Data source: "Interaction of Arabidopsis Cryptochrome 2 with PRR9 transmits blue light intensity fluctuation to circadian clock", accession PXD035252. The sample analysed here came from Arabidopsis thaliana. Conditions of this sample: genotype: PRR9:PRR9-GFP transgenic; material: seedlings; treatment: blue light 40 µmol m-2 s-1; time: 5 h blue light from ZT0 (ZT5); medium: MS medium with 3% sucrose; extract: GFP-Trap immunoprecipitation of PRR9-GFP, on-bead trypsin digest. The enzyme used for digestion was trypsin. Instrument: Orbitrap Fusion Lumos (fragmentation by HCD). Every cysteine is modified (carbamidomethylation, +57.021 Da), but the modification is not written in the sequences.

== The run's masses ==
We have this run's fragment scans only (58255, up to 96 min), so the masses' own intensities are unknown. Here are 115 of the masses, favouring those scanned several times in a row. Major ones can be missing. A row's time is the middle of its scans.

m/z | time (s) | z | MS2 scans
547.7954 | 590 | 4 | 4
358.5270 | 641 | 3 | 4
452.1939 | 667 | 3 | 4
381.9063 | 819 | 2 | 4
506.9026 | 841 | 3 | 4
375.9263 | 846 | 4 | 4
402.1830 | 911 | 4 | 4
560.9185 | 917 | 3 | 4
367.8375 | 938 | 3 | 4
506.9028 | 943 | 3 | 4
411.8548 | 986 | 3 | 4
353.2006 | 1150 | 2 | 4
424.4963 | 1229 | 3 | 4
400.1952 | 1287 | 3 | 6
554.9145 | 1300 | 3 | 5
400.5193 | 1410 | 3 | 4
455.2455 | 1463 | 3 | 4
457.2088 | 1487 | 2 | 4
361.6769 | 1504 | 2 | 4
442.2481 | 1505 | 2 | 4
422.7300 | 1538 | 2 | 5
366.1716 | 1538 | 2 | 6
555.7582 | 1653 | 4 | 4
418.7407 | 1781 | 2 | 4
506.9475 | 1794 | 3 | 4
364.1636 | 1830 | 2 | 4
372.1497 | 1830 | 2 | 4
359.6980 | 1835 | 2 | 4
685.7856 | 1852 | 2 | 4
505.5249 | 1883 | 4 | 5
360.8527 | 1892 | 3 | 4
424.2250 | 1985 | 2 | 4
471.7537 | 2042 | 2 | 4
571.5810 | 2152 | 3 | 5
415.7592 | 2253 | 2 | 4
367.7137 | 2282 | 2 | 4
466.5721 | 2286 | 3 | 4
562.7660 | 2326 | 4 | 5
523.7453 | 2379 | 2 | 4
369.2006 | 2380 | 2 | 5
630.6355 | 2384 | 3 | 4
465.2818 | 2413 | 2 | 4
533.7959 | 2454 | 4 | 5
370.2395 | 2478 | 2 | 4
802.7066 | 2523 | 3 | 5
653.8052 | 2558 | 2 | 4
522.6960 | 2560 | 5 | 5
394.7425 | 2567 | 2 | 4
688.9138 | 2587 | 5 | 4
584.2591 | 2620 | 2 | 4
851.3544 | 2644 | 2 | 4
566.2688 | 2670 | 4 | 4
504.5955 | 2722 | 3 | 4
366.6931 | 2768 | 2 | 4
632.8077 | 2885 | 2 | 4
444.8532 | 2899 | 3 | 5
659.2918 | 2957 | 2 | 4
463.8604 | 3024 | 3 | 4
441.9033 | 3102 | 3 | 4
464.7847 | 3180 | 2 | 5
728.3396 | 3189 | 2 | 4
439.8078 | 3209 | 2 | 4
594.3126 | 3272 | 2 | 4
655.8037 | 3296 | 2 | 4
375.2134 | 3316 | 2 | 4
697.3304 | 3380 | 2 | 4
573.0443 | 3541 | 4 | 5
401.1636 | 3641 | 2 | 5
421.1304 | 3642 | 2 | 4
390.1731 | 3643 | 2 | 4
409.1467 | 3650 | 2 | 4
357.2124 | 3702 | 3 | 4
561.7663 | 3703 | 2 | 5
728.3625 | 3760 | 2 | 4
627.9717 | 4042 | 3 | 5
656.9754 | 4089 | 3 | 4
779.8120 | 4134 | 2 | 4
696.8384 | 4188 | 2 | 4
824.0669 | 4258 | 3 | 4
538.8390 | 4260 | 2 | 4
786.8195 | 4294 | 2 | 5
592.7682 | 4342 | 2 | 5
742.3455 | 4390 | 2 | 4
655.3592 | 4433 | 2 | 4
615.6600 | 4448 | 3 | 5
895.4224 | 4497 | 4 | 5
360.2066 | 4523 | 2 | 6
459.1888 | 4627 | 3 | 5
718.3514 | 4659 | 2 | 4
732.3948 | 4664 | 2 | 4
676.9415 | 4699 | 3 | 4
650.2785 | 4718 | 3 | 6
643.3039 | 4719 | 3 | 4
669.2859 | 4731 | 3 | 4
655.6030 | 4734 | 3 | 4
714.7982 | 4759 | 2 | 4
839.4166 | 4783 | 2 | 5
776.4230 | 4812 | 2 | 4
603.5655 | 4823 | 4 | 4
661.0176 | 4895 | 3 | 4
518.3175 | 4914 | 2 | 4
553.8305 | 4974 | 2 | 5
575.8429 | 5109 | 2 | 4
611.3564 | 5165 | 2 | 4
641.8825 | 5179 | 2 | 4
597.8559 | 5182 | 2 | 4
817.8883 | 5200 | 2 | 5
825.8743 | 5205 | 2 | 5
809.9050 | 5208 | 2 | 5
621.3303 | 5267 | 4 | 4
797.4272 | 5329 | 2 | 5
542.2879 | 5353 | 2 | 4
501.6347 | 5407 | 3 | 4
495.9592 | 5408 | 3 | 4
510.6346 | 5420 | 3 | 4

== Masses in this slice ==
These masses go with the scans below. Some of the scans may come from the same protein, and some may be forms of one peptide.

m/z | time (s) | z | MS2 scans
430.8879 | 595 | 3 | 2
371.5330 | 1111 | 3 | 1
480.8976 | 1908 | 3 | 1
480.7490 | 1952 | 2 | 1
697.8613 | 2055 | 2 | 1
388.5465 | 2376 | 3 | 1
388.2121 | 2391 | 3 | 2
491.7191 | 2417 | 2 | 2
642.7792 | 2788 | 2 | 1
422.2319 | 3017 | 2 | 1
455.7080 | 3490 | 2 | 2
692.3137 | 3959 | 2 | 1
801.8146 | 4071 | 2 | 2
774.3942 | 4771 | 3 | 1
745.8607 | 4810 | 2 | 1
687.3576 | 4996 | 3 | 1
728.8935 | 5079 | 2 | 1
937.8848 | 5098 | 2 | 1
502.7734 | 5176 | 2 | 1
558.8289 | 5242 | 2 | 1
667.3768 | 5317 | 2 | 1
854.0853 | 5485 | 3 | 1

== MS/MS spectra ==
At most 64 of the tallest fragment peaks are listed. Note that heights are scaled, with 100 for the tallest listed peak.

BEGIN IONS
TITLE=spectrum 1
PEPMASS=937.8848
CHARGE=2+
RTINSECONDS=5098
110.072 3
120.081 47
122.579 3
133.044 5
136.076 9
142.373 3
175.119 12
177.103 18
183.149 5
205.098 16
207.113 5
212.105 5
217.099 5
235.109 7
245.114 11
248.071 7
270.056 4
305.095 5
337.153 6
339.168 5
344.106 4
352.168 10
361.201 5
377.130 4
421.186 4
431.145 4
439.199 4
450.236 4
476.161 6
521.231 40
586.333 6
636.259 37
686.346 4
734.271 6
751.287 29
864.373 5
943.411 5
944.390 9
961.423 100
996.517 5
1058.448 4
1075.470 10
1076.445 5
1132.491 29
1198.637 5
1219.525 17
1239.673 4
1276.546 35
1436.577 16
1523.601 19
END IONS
Interpreted peaks:
  175.119 y1
  361.201 y2
  521.231 y3
  636.259 y4
  751.287 y5
  864.373 y6
  961.423 y7
  1075.470 y8
  1132.491 y9
  1219.525 y10
  1276.546 y11
  1436.577 y12
  1523.601 y13
  205.098 b2
  352.168 b3
  439.199 b4
  943.411 y7-H2O
  1058.448 y8-NH3
  421.186 b4-H2O
  177.103 a2
  207.113 FS-CO internal
  212.105 NP internal
  217.099 FS-H2O internal
  235.109 FS internal
  248.071 SC internal
  305.095 SCG internal
  120.081 immonium F
  133.044 immonium C(cam)
Best match: GFFSCGSGNPIDDCWR [high]
From: Probable pectate lyase 22 (At5g63180, Q93Z25)

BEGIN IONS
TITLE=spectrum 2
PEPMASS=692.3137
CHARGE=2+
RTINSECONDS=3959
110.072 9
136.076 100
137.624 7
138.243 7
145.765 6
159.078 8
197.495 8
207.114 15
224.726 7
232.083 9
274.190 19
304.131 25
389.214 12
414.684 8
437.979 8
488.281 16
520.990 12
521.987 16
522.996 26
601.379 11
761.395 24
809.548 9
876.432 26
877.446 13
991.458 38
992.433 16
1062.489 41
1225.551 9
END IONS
Interpreted peaks:
  274.190 y2
  389.214 y3
  488.281 y4
  761.395 y6
  876.432 y7
  991.458 y8
  1062.489 y9
  1225.551 y10
  159.078 b2
  304.131 b3-H2O
  136.076 immonium Y
Best match: GTYADDCLVDRV [high]
From: At2g46230/T3F17.12 (At2g46230, O82346)

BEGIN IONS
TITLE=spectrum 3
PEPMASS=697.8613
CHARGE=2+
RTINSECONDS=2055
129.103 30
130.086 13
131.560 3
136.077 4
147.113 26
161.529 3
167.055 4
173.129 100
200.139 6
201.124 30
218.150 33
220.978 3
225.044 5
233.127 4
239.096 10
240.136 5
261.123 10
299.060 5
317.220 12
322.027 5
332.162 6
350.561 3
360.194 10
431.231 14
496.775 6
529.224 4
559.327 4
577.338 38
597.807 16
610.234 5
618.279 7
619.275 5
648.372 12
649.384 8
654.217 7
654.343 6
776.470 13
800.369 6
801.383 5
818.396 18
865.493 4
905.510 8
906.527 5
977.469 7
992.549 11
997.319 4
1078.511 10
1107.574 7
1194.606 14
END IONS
Interpreted peaks:
  147.113 y1
  218.150 y2
  317.220 y3
  577.338 y5
  648.372 y6
  776.470 y7
  905.510 y8
  992.549 y9
  496.775 y9 2+
  1107.574 y10
  1194.606 y11
  597.807 y11 2+
  654.343 y12 2+
  201.124 b2
  818.396 b8
  1078.511 b10
  129.103 y1-H2O
  130.086 y1-NH3
  200.139 y2-H2O
  173.129 a2
  261.123 PY internal
  332.162 APY internal
  360.194 PYV internal
  431.231 APYV internal
  136.077 immonium Y
Best match: SLSDSEKAPYVAK [high]
From: High mobility group B protein 3 (HMGB3, P93047) (or a close relative)

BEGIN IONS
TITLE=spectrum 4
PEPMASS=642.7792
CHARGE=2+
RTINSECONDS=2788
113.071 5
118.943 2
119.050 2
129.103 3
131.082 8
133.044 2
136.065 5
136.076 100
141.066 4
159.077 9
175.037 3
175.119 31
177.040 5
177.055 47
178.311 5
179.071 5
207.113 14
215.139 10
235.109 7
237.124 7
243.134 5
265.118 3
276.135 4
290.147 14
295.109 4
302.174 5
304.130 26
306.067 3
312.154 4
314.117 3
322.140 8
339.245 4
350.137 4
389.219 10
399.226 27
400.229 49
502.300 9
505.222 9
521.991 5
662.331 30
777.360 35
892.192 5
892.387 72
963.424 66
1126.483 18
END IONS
Against scan 2, the neutral mass is about 99.07 Da lighter. Recurring here: that scan's b2. Shifted by that mass: that scan's y2 to 175.119 (y1 here), y3 to 290.147 (y2 here), y4 to 389.219 (y3 here), y6 to 662.331 (y5 here), y7 to 777.360 (y6 here).
Interpreted peaks:
  175.119 y1
  290.147 y2
  389.219 y3
  502.300 y4
  662.331 y5
  777.360 y6
  892.387 y7
  963.424 y8
  1126.483 y9
  159.077 b2
  322.140 b3
  141.066 b2-H2O
  304.130 b3-H2O
  131.082 a2
  207.113 YA-CO internal
  235.109 YA internal
  237.124 TY-CO internal
  265.118 TY internal
  350.137 YAD internal
  133.044 immonium C(cam)
  136.076 immonium Y
Best match: GTYADDCLVDR [high]
From: At2g46230/T3F17.12 (At2g46230, O82346)

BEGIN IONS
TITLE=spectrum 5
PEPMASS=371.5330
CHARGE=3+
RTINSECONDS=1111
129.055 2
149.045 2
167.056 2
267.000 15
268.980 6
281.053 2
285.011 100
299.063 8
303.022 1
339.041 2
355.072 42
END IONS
Interpreted peaks: no assignments
Best match: IAKDPHFER [low]
From: At2g46230/T3F17.12 (At2g46230, O82346), if the peptide is right

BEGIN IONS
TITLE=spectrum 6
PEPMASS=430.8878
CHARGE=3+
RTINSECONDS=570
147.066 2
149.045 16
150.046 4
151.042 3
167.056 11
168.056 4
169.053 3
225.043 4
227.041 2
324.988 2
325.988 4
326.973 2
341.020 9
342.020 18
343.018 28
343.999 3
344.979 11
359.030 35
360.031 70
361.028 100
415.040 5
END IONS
Interpreted peaks: no assignments
Best match: unknown

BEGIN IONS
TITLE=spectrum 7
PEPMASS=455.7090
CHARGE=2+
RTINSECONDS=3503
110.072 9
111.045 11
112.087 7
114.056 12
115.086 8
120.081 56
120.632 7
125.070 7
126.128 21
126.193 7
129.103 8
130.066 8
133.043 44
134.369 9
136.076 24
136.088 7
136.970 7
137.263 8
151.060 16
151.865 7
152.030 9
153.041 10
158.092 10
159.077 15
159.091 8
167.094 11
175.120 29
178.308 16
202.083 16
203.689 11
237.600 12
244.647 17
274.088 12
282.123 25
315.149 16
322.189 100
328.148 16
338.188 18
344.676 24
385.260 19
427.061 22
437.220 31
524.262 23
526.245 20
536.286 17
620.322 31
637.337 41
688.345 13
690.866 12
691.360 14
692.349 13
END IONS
Interpreted peaks:
  175.120 y1
  322.189 y2
  437.220 y3
  536.286 y4
  637.337 y5
  114.056 b1
  274.088 b2
  158.092 y1-NH3
  112.087 immonium R-NH3
  120.081 immonium F
  133.043 immonium C(cam)
Best match: (ac)-ACTVDFR [high]
From: Coiled-coil domain-containing protein 86 (At2g31410, Q9SIC8)

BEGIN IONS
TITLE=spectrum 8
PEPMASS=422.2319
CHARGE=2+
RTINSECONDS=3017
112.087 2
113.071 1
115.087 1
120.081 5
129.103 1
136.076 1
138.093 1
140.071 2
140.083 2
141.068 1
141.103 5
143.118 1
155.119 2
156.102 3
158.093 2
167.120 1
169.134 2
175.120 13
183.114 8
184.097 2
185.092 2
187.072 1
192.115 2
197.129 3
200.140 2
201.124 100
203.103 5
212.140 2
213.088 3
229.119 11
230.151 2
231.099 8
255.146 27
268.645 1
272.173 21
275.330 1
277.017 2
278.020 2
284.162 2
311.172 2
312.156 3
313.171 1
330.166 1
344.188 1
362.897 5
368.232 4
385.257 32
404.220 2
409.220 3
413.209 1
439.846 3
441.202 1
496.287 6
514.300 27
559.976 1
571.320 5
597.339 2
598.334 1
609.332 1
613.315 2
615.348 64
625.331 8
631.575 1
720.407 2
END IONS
Interpreted peaks:
  175.120 y1
  272.173 y2
  385.257 y3
  514.300 y4
  615.348 y5
  229.119 b2
  330.166 b3
  158.093 y1-NH3
  255.146 y2-NH3
  368.232 y3-NH3
  496.287 y4-H2O
  597.339 y5-H2O
  312.156 b3-H2O
  441.202 b4-H2O
  201.124 a2
  203.103 TE-CO internal
  213.088 TE-H2O internal
  231.099 TE internal
  112.087 immonium R-NH3
Best match: DLTELPR [high]
From: At2g46230/T3F17.12 (At2g46230, O82346)

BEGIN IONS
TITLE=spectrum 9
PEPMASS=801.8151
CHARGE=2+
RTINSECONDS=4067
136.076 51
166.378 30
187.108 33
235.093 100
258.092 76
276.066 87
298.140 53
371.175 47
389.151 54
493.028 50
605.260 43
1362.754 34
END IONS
Interpreted peaks:
  235.093 y2
  605.260 y5
  276.066 b2
  389.151 b3
  258.092 PC internal
  371.175 PCI internal
  136.076 immonium Y
Best match: DCLYANCTPCITD [fairly high]
From: At2g46230/T3F17.12 (At2g46230, O82346)

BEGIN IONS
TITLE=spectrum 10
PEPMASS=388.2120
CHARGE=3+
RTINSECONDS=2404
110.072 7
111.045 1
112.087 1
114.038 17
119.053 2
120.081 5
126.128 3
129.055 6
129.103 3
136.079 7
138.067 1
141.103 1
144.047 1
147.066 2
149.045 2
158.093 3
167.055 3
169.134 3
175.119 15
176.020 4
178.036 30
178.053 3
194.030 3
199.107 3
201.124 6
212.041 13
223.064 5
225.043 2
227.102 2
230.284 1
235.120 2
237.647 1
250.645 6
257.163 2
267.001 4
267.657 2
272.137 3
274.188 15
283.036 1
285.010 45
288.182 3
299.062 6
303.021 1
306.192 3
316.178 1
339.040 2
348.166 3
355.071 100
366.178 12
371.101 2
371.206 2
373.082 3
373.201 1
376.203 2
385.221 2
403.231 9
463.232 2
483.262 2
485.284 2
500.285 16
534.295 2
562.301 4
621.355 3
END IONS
Interpreted peaks:
  175.119 y1
  274.188 y2
  403.231 y3
  500.285 y4
  250.645 y4 2+
  366.178 b3
  463.232 b4
  562.301 b5
  158.093 y1-NH3
  257.163 y2-NH3
  385.221 y3-H2O
  483.262 y4-NH3
  348.166 b3-H2O
  201.124 a2
  110.072 immonium H
  112.087 immonium R-NH3
Best match: DIHPVTPEVR [high]
From: NADH dehydrogenase [ubiquinone] 1 alpha subcomplex assembly factor 3 (AT9943_LOCUS9429, A0A5S9X6Y2)

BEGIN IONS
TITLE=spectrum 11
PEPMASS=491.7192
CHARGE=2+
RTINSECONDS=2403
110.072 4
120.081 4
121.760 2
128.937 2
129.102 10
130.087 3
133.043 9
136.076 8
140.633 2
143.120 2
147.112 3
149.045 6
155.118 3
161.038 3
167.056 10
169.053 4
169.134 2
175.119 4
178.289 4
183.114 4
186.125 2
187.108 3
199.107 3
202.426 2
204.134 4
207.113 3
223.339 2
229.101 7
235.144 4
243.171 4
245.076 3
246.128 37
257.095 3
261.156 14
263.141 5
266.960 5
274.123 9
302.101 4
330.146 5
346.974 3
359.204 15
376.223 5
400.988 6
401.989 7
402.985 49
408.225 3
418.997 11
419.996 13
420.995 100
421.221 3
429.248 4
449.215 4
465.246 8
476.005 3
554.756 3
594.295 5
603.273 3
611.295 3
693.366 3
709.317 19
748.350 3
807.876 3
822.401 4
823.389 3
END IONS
Interpreted peaks:
  147.112 y1
  204.134 y2
  261.156 y3
  408.225 y4
  465.246 y5
  594.295 y6
  709.317 y7
  822.401 y8
  274.123 b2
  129.102 y1-H2O
  130.087 y1-NH3
  186.125 y2-H2O
  187.108 y2-NH3
  133.043 a1
  246.128 a2
  302.101 DEG internal
  120.081 immonium F
Best match: CLDEGFGGK [high]
From: Coiled-coil domain-containing protein 86 (At2g31410, Q9SIC8)

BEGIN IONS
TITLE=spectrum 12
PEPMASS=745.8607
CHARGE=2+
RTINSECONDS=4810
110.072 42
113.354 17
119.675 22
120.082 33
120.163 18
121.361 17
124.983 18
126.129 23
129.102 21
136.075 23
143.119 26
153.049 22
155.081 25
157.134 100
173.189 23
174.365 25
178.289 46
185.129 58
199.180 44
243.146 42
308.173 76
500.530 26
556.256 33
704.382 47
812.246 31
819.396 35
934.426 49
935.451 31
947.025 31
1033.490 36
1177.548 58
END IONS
Interpreted peaks:
  704.382 y6
  819.396 y7
  934.426 y8
  1033.490 y9
  1177.548 y11
  185.129 b2
  157.134 a2
Best match: AIEGSVDDLDLMGR [fairly high]
From: ABC transporter F family member 5 (ABCF5, Q9LV93)

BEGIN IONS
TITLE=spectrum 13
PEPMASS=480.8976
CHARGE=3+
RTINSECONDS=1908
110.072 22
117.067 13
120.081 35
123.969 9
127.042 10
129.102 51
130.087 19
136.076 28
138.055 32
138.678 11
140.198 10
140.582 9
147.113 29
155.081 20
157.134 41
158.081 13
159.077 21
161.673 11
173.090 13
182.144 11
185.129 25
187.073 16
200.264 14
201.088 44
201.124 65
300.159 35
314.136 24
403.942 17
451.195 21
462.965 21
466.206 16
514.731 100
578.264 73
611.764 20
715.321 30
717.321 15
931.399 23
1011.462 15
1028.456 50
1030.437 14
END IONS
Interpreted peaks:
  147.113 y1
  578.264 y5
  715.321 y6
  931.399 y8
  466.206 y8 2+
  1028.456 y9
  514.731 y9 2+
  185.129 b2
  300.159 b3
  129.102 y1-H2O
  130.087 y1-NH3
  157.134 a2
  159.077 AD-CO internal
  187.073 AD internal
  314.136 PTD internal
  451.195 PTDH internal
  110.072 immonium H
Best match: IADIPTDHPSCSK [high]
From: FHA domain-containing protein DDL (DDL, Q8W4D8)

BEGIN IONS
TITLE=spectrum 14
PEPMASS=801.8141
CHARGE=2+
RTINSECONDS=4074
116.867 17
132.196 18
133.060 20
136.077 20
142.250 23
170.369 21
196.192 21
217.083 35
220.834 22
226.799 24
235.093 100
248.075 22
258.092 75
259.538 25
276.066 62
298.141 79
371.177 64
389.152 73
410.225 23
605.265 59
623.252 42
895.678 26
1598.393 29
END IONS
Same precursor as scan 9 and at about the same time. Shared peaks include scan 9's b2, b3, y2 and y5.
Interpreted peaks:
  235.093 y2
  605.265 y5
  276.066 b2
  389.152 b3
  623.252 b5
  217.083 y2-H2O
  248.075 a2
  258.092 PC internal
  371.177 PCI internal
  136.077 immonium Y
Best match: DCLYANCTPCITD [fairly high]
From: At2g46230/T3F17.12 (At2g46230, O82346)

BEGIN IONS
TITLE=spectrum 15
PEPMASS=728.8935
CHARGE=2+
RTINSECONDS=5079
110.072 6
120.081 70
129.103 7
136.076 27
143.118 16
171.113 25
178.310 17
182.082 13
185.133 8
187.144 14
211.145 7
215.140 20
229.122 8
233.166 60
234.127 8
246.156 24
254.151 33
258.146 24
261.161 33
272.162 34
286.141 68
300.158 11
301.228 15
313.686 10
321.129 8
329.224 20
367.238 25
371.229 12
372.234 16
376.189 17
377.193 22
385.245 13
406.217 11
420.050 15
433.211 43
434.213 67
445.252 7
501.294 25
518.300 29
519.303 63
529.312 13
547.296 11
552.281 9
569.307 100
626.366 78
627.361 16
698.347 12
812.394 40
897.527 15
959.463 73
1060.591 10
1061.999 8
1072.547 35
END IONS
Interpreted peaks:
  246.156 y2
  569.307 y5
  698.347 y6
  812.394 y7
  959.463 y8
  1072.547 y9
  171.113 b2
  272.162 b3
  385.245 b4
  552.281 y5-NH3
  254.151 b3-H2O
  367.238 b4-H2O
  143.118 a2
  120.081 immonium F
Best match: GITLLFNEPPEAR [high]
From: FHA domain-containing protein DDL (DDL, Q8W4D8)

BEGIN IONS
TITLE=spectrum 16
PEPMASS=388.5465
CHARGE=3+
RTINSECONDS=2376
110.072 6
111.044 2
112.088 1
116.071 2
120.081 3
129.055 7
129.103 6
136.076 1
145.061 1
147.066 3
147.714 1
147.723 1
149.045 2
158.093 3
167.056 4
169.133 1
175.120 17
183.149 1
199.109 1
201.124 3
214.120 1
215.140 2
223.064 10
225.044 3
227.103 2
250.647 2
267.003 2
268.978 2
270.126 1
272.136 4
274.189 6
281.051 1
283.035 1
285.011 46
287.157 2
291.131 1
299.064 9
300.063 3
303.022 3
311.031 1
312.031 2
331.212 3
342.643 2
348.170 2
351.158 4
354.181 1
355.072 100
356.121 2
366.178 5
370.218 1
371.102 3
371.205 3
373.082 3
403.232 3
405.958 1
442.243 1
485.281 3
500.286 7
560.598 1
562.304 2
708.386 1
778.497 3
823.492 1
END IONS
Interpreted peaks:
  175.120 y1
  274.189 y2
  403.232 y3
  500.286 y4
  250.647 y4 2+
  366.178 b3
  562.304 b5
  158.093 y1-NH3
  348.170 b3-H2O
  201.124 a2
  110.072 immonium H
  112.088 immonium R-NH3
Best match: DIHPVTPEVR at M+1 [high]
From: NADH dehydrogenase [ubiquinone] 1 alpha subcomplex assembly factor 3 (AT9943_LOCUS9429, A0A5S9X6Y2)

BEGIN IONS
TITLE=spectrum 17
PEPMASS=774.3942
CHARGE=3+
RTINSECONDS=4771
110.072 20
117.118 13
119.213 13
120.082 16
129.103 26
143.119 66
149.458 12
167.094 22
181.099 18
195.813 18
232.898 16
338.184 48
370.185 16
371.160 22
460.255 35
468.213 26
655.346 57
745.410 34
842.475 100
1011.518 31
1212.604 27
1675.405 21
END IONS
Interpreted peaks:
  460.255 y4
  745.410 y7
  842.475 y8
  1212.604 y12
  655.346 y13 2+
  338.184 b3
  371.160 PASD internal
  468.213 PPASD internal
  110.072 immonium H
Best match: SLHISMNLDPPASDPTALPSTR at M+1 [fairly high]
From: Uncharacterized protein (At1g24160, A0A654EEG3)

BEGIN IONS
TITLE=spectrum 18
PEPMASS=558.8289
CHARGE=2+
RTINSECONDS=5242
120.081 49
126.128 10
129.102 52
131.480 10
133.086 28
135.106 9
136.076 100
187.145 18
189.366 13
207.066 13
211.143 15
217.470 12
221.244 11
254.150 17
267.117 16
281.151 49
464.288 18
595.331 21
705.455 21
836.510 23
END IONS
Interpreted peaks:
  281.151 y2
  705.455 b7
  836.510 b8
  254.150 PGV internal
  464.288 PGVPI internal
  595.331 PGVPIM internal
  136.076 immonium Y
Best match: KIPGVPIMYV [low]
From: At2g46230/T3F17.12 (At2g46230, O82346), if the peptide is right

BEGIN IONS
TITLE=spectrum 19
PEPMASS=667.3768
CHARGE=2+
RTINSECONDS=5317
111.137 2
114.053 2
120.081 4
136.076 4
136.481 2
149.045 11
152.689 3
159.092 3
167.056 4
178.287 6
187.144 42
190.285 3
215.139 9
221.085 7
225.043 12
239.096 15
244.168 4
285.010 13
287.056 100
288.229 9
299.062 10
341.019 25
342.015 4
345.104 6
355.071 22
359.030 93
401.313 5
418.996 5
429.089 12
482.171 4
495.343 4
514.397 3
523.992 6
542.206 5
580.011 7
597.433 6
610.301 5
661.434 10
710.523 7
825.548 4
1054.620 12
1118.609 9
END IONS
Interpreted peaks: no assignments
Best match: no peptide assigned

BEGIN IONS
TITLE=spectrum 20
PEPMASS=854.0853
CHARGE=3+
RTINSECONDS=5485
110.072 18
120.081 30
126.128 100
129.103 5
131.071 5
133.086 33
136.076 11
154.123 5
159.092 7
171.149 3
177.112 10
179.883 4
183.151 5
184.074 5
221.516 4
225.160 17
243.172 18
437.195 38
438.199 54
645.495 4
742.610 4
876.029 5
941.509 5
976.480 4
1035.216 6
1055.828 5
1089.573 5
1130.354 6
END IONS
Interpreted peaks: no assignments
Best match: none found

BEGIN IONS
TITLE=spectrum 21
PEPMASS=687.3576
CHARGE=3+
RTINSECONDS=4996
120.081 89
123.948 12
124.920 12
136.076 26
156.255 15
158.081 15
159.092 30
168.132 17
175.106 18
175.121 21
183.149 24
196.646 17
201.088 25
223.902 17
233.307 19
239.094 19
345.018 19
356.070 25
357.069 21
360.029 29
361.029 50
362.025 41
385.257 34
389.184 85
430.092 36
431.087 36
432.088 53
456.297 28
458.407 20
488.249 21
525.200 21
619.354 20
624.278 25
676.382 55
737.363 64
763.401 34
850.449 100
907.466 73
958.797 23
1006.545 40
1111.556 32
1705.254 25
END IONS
Interpreted peaks:
  175.121 y1
  385.257 y3
  456.297 y4
  619.354 y5
  676.382 y6
  763.401 y7
  907.466 y9
  1111.556 y11
  525.200 b5
  624.278 b6
  737.363 b7
  850.449 b8
  1006.545 b10
  389.184 GYAP internal
  120.081 immonium F
  136.076 immonium Y
Best match: SQDHGVLLVGFGSSGYAPIR [high]
From: Probable cysteine protease RD19C (RD19C, Q9SUL1)

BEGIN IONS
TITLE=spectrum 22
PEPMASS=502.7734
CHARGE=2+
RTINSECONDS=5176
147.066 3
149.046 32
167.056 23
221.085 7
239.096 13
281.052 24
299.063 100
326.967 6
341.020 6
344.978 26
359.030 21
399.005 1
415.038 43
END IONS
Interpreted peaks: no assignments
Best match: no reliable match

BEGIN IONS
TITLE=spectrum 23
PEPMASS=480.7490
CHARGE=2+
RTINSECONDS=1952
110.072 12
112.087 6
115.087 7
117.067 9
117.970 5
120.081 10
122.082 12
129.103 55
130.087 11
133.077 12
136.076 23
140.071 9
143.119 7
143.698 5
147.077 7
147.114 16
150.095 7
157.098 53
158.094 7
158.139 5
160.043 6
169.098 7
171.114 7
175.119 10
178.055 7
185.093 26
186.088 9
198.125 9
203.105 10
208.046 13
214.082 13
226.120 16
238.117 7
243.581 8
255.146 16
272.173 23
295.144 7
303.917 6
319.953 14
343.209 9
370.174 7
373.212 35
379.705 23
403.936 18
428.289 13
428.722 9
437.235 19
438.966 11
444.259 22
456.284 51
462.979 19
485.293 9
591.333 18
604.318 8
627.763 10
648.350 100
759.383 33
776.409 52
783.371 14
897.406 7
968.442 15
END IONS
Interpreted peaks:
  175.119 y1
  272.173 y2
  444.259 y4
  591.333 y5
  648.350 y6
  776.409 y7
  437.235 y8 2+
  185.093 b2
  370.174 b4
  158.094 y1-NH3
  255.146 y2-NH3
  759.383 y7-NH3
  379.705 y7-H2O 2+
  428.722 y8-NH3 2+
  295.144 b3-H2O
  157.098 a2
  186.088 QG internal
  198.125 PQ-CO internal
  226.120 PQ internal
  112.087 immonium R-NH3
  120.081 immonium F
Best match: SPQGFATPR [high]
From: Uncharacterized protein (At1g24160, A0A654EEG3)

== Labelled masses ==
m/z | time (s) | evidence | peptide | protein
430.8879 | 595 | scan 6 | unknown | -
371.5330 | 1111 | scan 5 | IAKDPHFER (uncertain) | At2g46230/T3F17.12 (O82346), if the peptide is right
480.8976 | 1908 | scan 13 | IADIPTDHPSCSK | DDL
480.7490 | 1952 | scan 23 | SPQGFATPR | Uncharacterized protein (A0A654EEG3)
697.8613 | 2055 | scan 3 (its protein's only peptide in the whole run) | SLSDSEKAPYVAK | HMGB3 (or a close relative) (rests on one peptide)
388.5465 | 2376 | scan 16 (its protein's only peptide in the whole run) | DIHPVTPEVR at M+1 | NADH dehydrogenase [ubiquinone] 1 alpha subcomplex assembly factor 3 (A0A5S9X6Y2) (rests on one peptide)
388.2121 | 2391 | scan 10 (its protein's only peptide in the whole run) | DIHPVTPEVR | NADH dehydrogenase [ubiquinone] 1 alpha subcomplex assembly factor 3 (A0A5S9X6Y2) (rests on one peptide)
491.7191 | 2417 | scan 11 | CLDEGFGGK | Coiled-coil domain-containing protein 86 (Q9SIC8)
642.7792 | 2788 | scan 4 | GTYADDCLVDR | At2g46230/T3F17.12 (O82346)
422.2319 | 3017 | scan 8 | DLTELPR | At2g46230/T3F17.12 (O82346)
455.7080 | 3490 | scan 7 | (ac)-ACTVDFR | Coiled-coil domain-containing protein 86 (Q9SIC8)
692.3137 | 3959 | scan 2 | GTYADDCLVDRV | At2g46230/T3F17.12 (O82346)
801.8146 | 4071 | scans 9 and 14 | DCLYANCTPCITD | At2g46230/T3F17.12 (O82346)
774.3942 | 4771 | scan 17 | SLHISMNLDPPASDPTALPSTR at M+1 | Uncharacterized protein (A0A654EEG3)
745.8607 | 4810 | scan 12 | AIEGSVDDLDLMGR | ABCF5
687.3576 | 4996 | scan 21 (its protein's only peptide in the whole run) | SQDHGVLLVGFGSSGYAPIR | RD19C (rests on one peptide)
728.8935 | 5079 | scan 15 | GITLLFNEPPEAR | DDL
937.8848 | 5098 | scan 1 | GFFSCGSGNPIDDCWR | At5g63180
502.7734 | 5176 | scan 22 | unknown | -
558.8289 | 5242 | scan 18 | KIPGVPIMYV (uncertain) | At2g46230/T3F17.12 (O82346), if the peptide is right
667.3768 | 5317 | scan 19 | unknown | -
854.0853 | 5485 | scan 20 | unknown | -

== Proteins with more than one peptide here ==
- Scans 2, 4, 8, 9 and 14: 4 peptides of At2g46230/T3F17.12 (At2g46230, O82346). These scans cover residues 36-42, 88-100 and 134-145 of its 196 residues. Scans 5 and 18 may belong here too.
- Scans 7 and 11: 2 peptides of Coiled-coil domain-containing protein 86 (At2g31410, Q9SIC8). These scans cover residues 2-17 of its 199 residues.
- Scans 13 and 15: 2 peptides of FHA domain-containing protein DDL (DDL, Q8W4D8). These scans cover residues 178-190 and 227-239 of its 314 residues.
- Scans 17 and 23: 2 peptides of Uncharacterized protein (At1g24160, A0A654EEG3). These scans cover residues 323-331 and 367-388 of its 540 residues.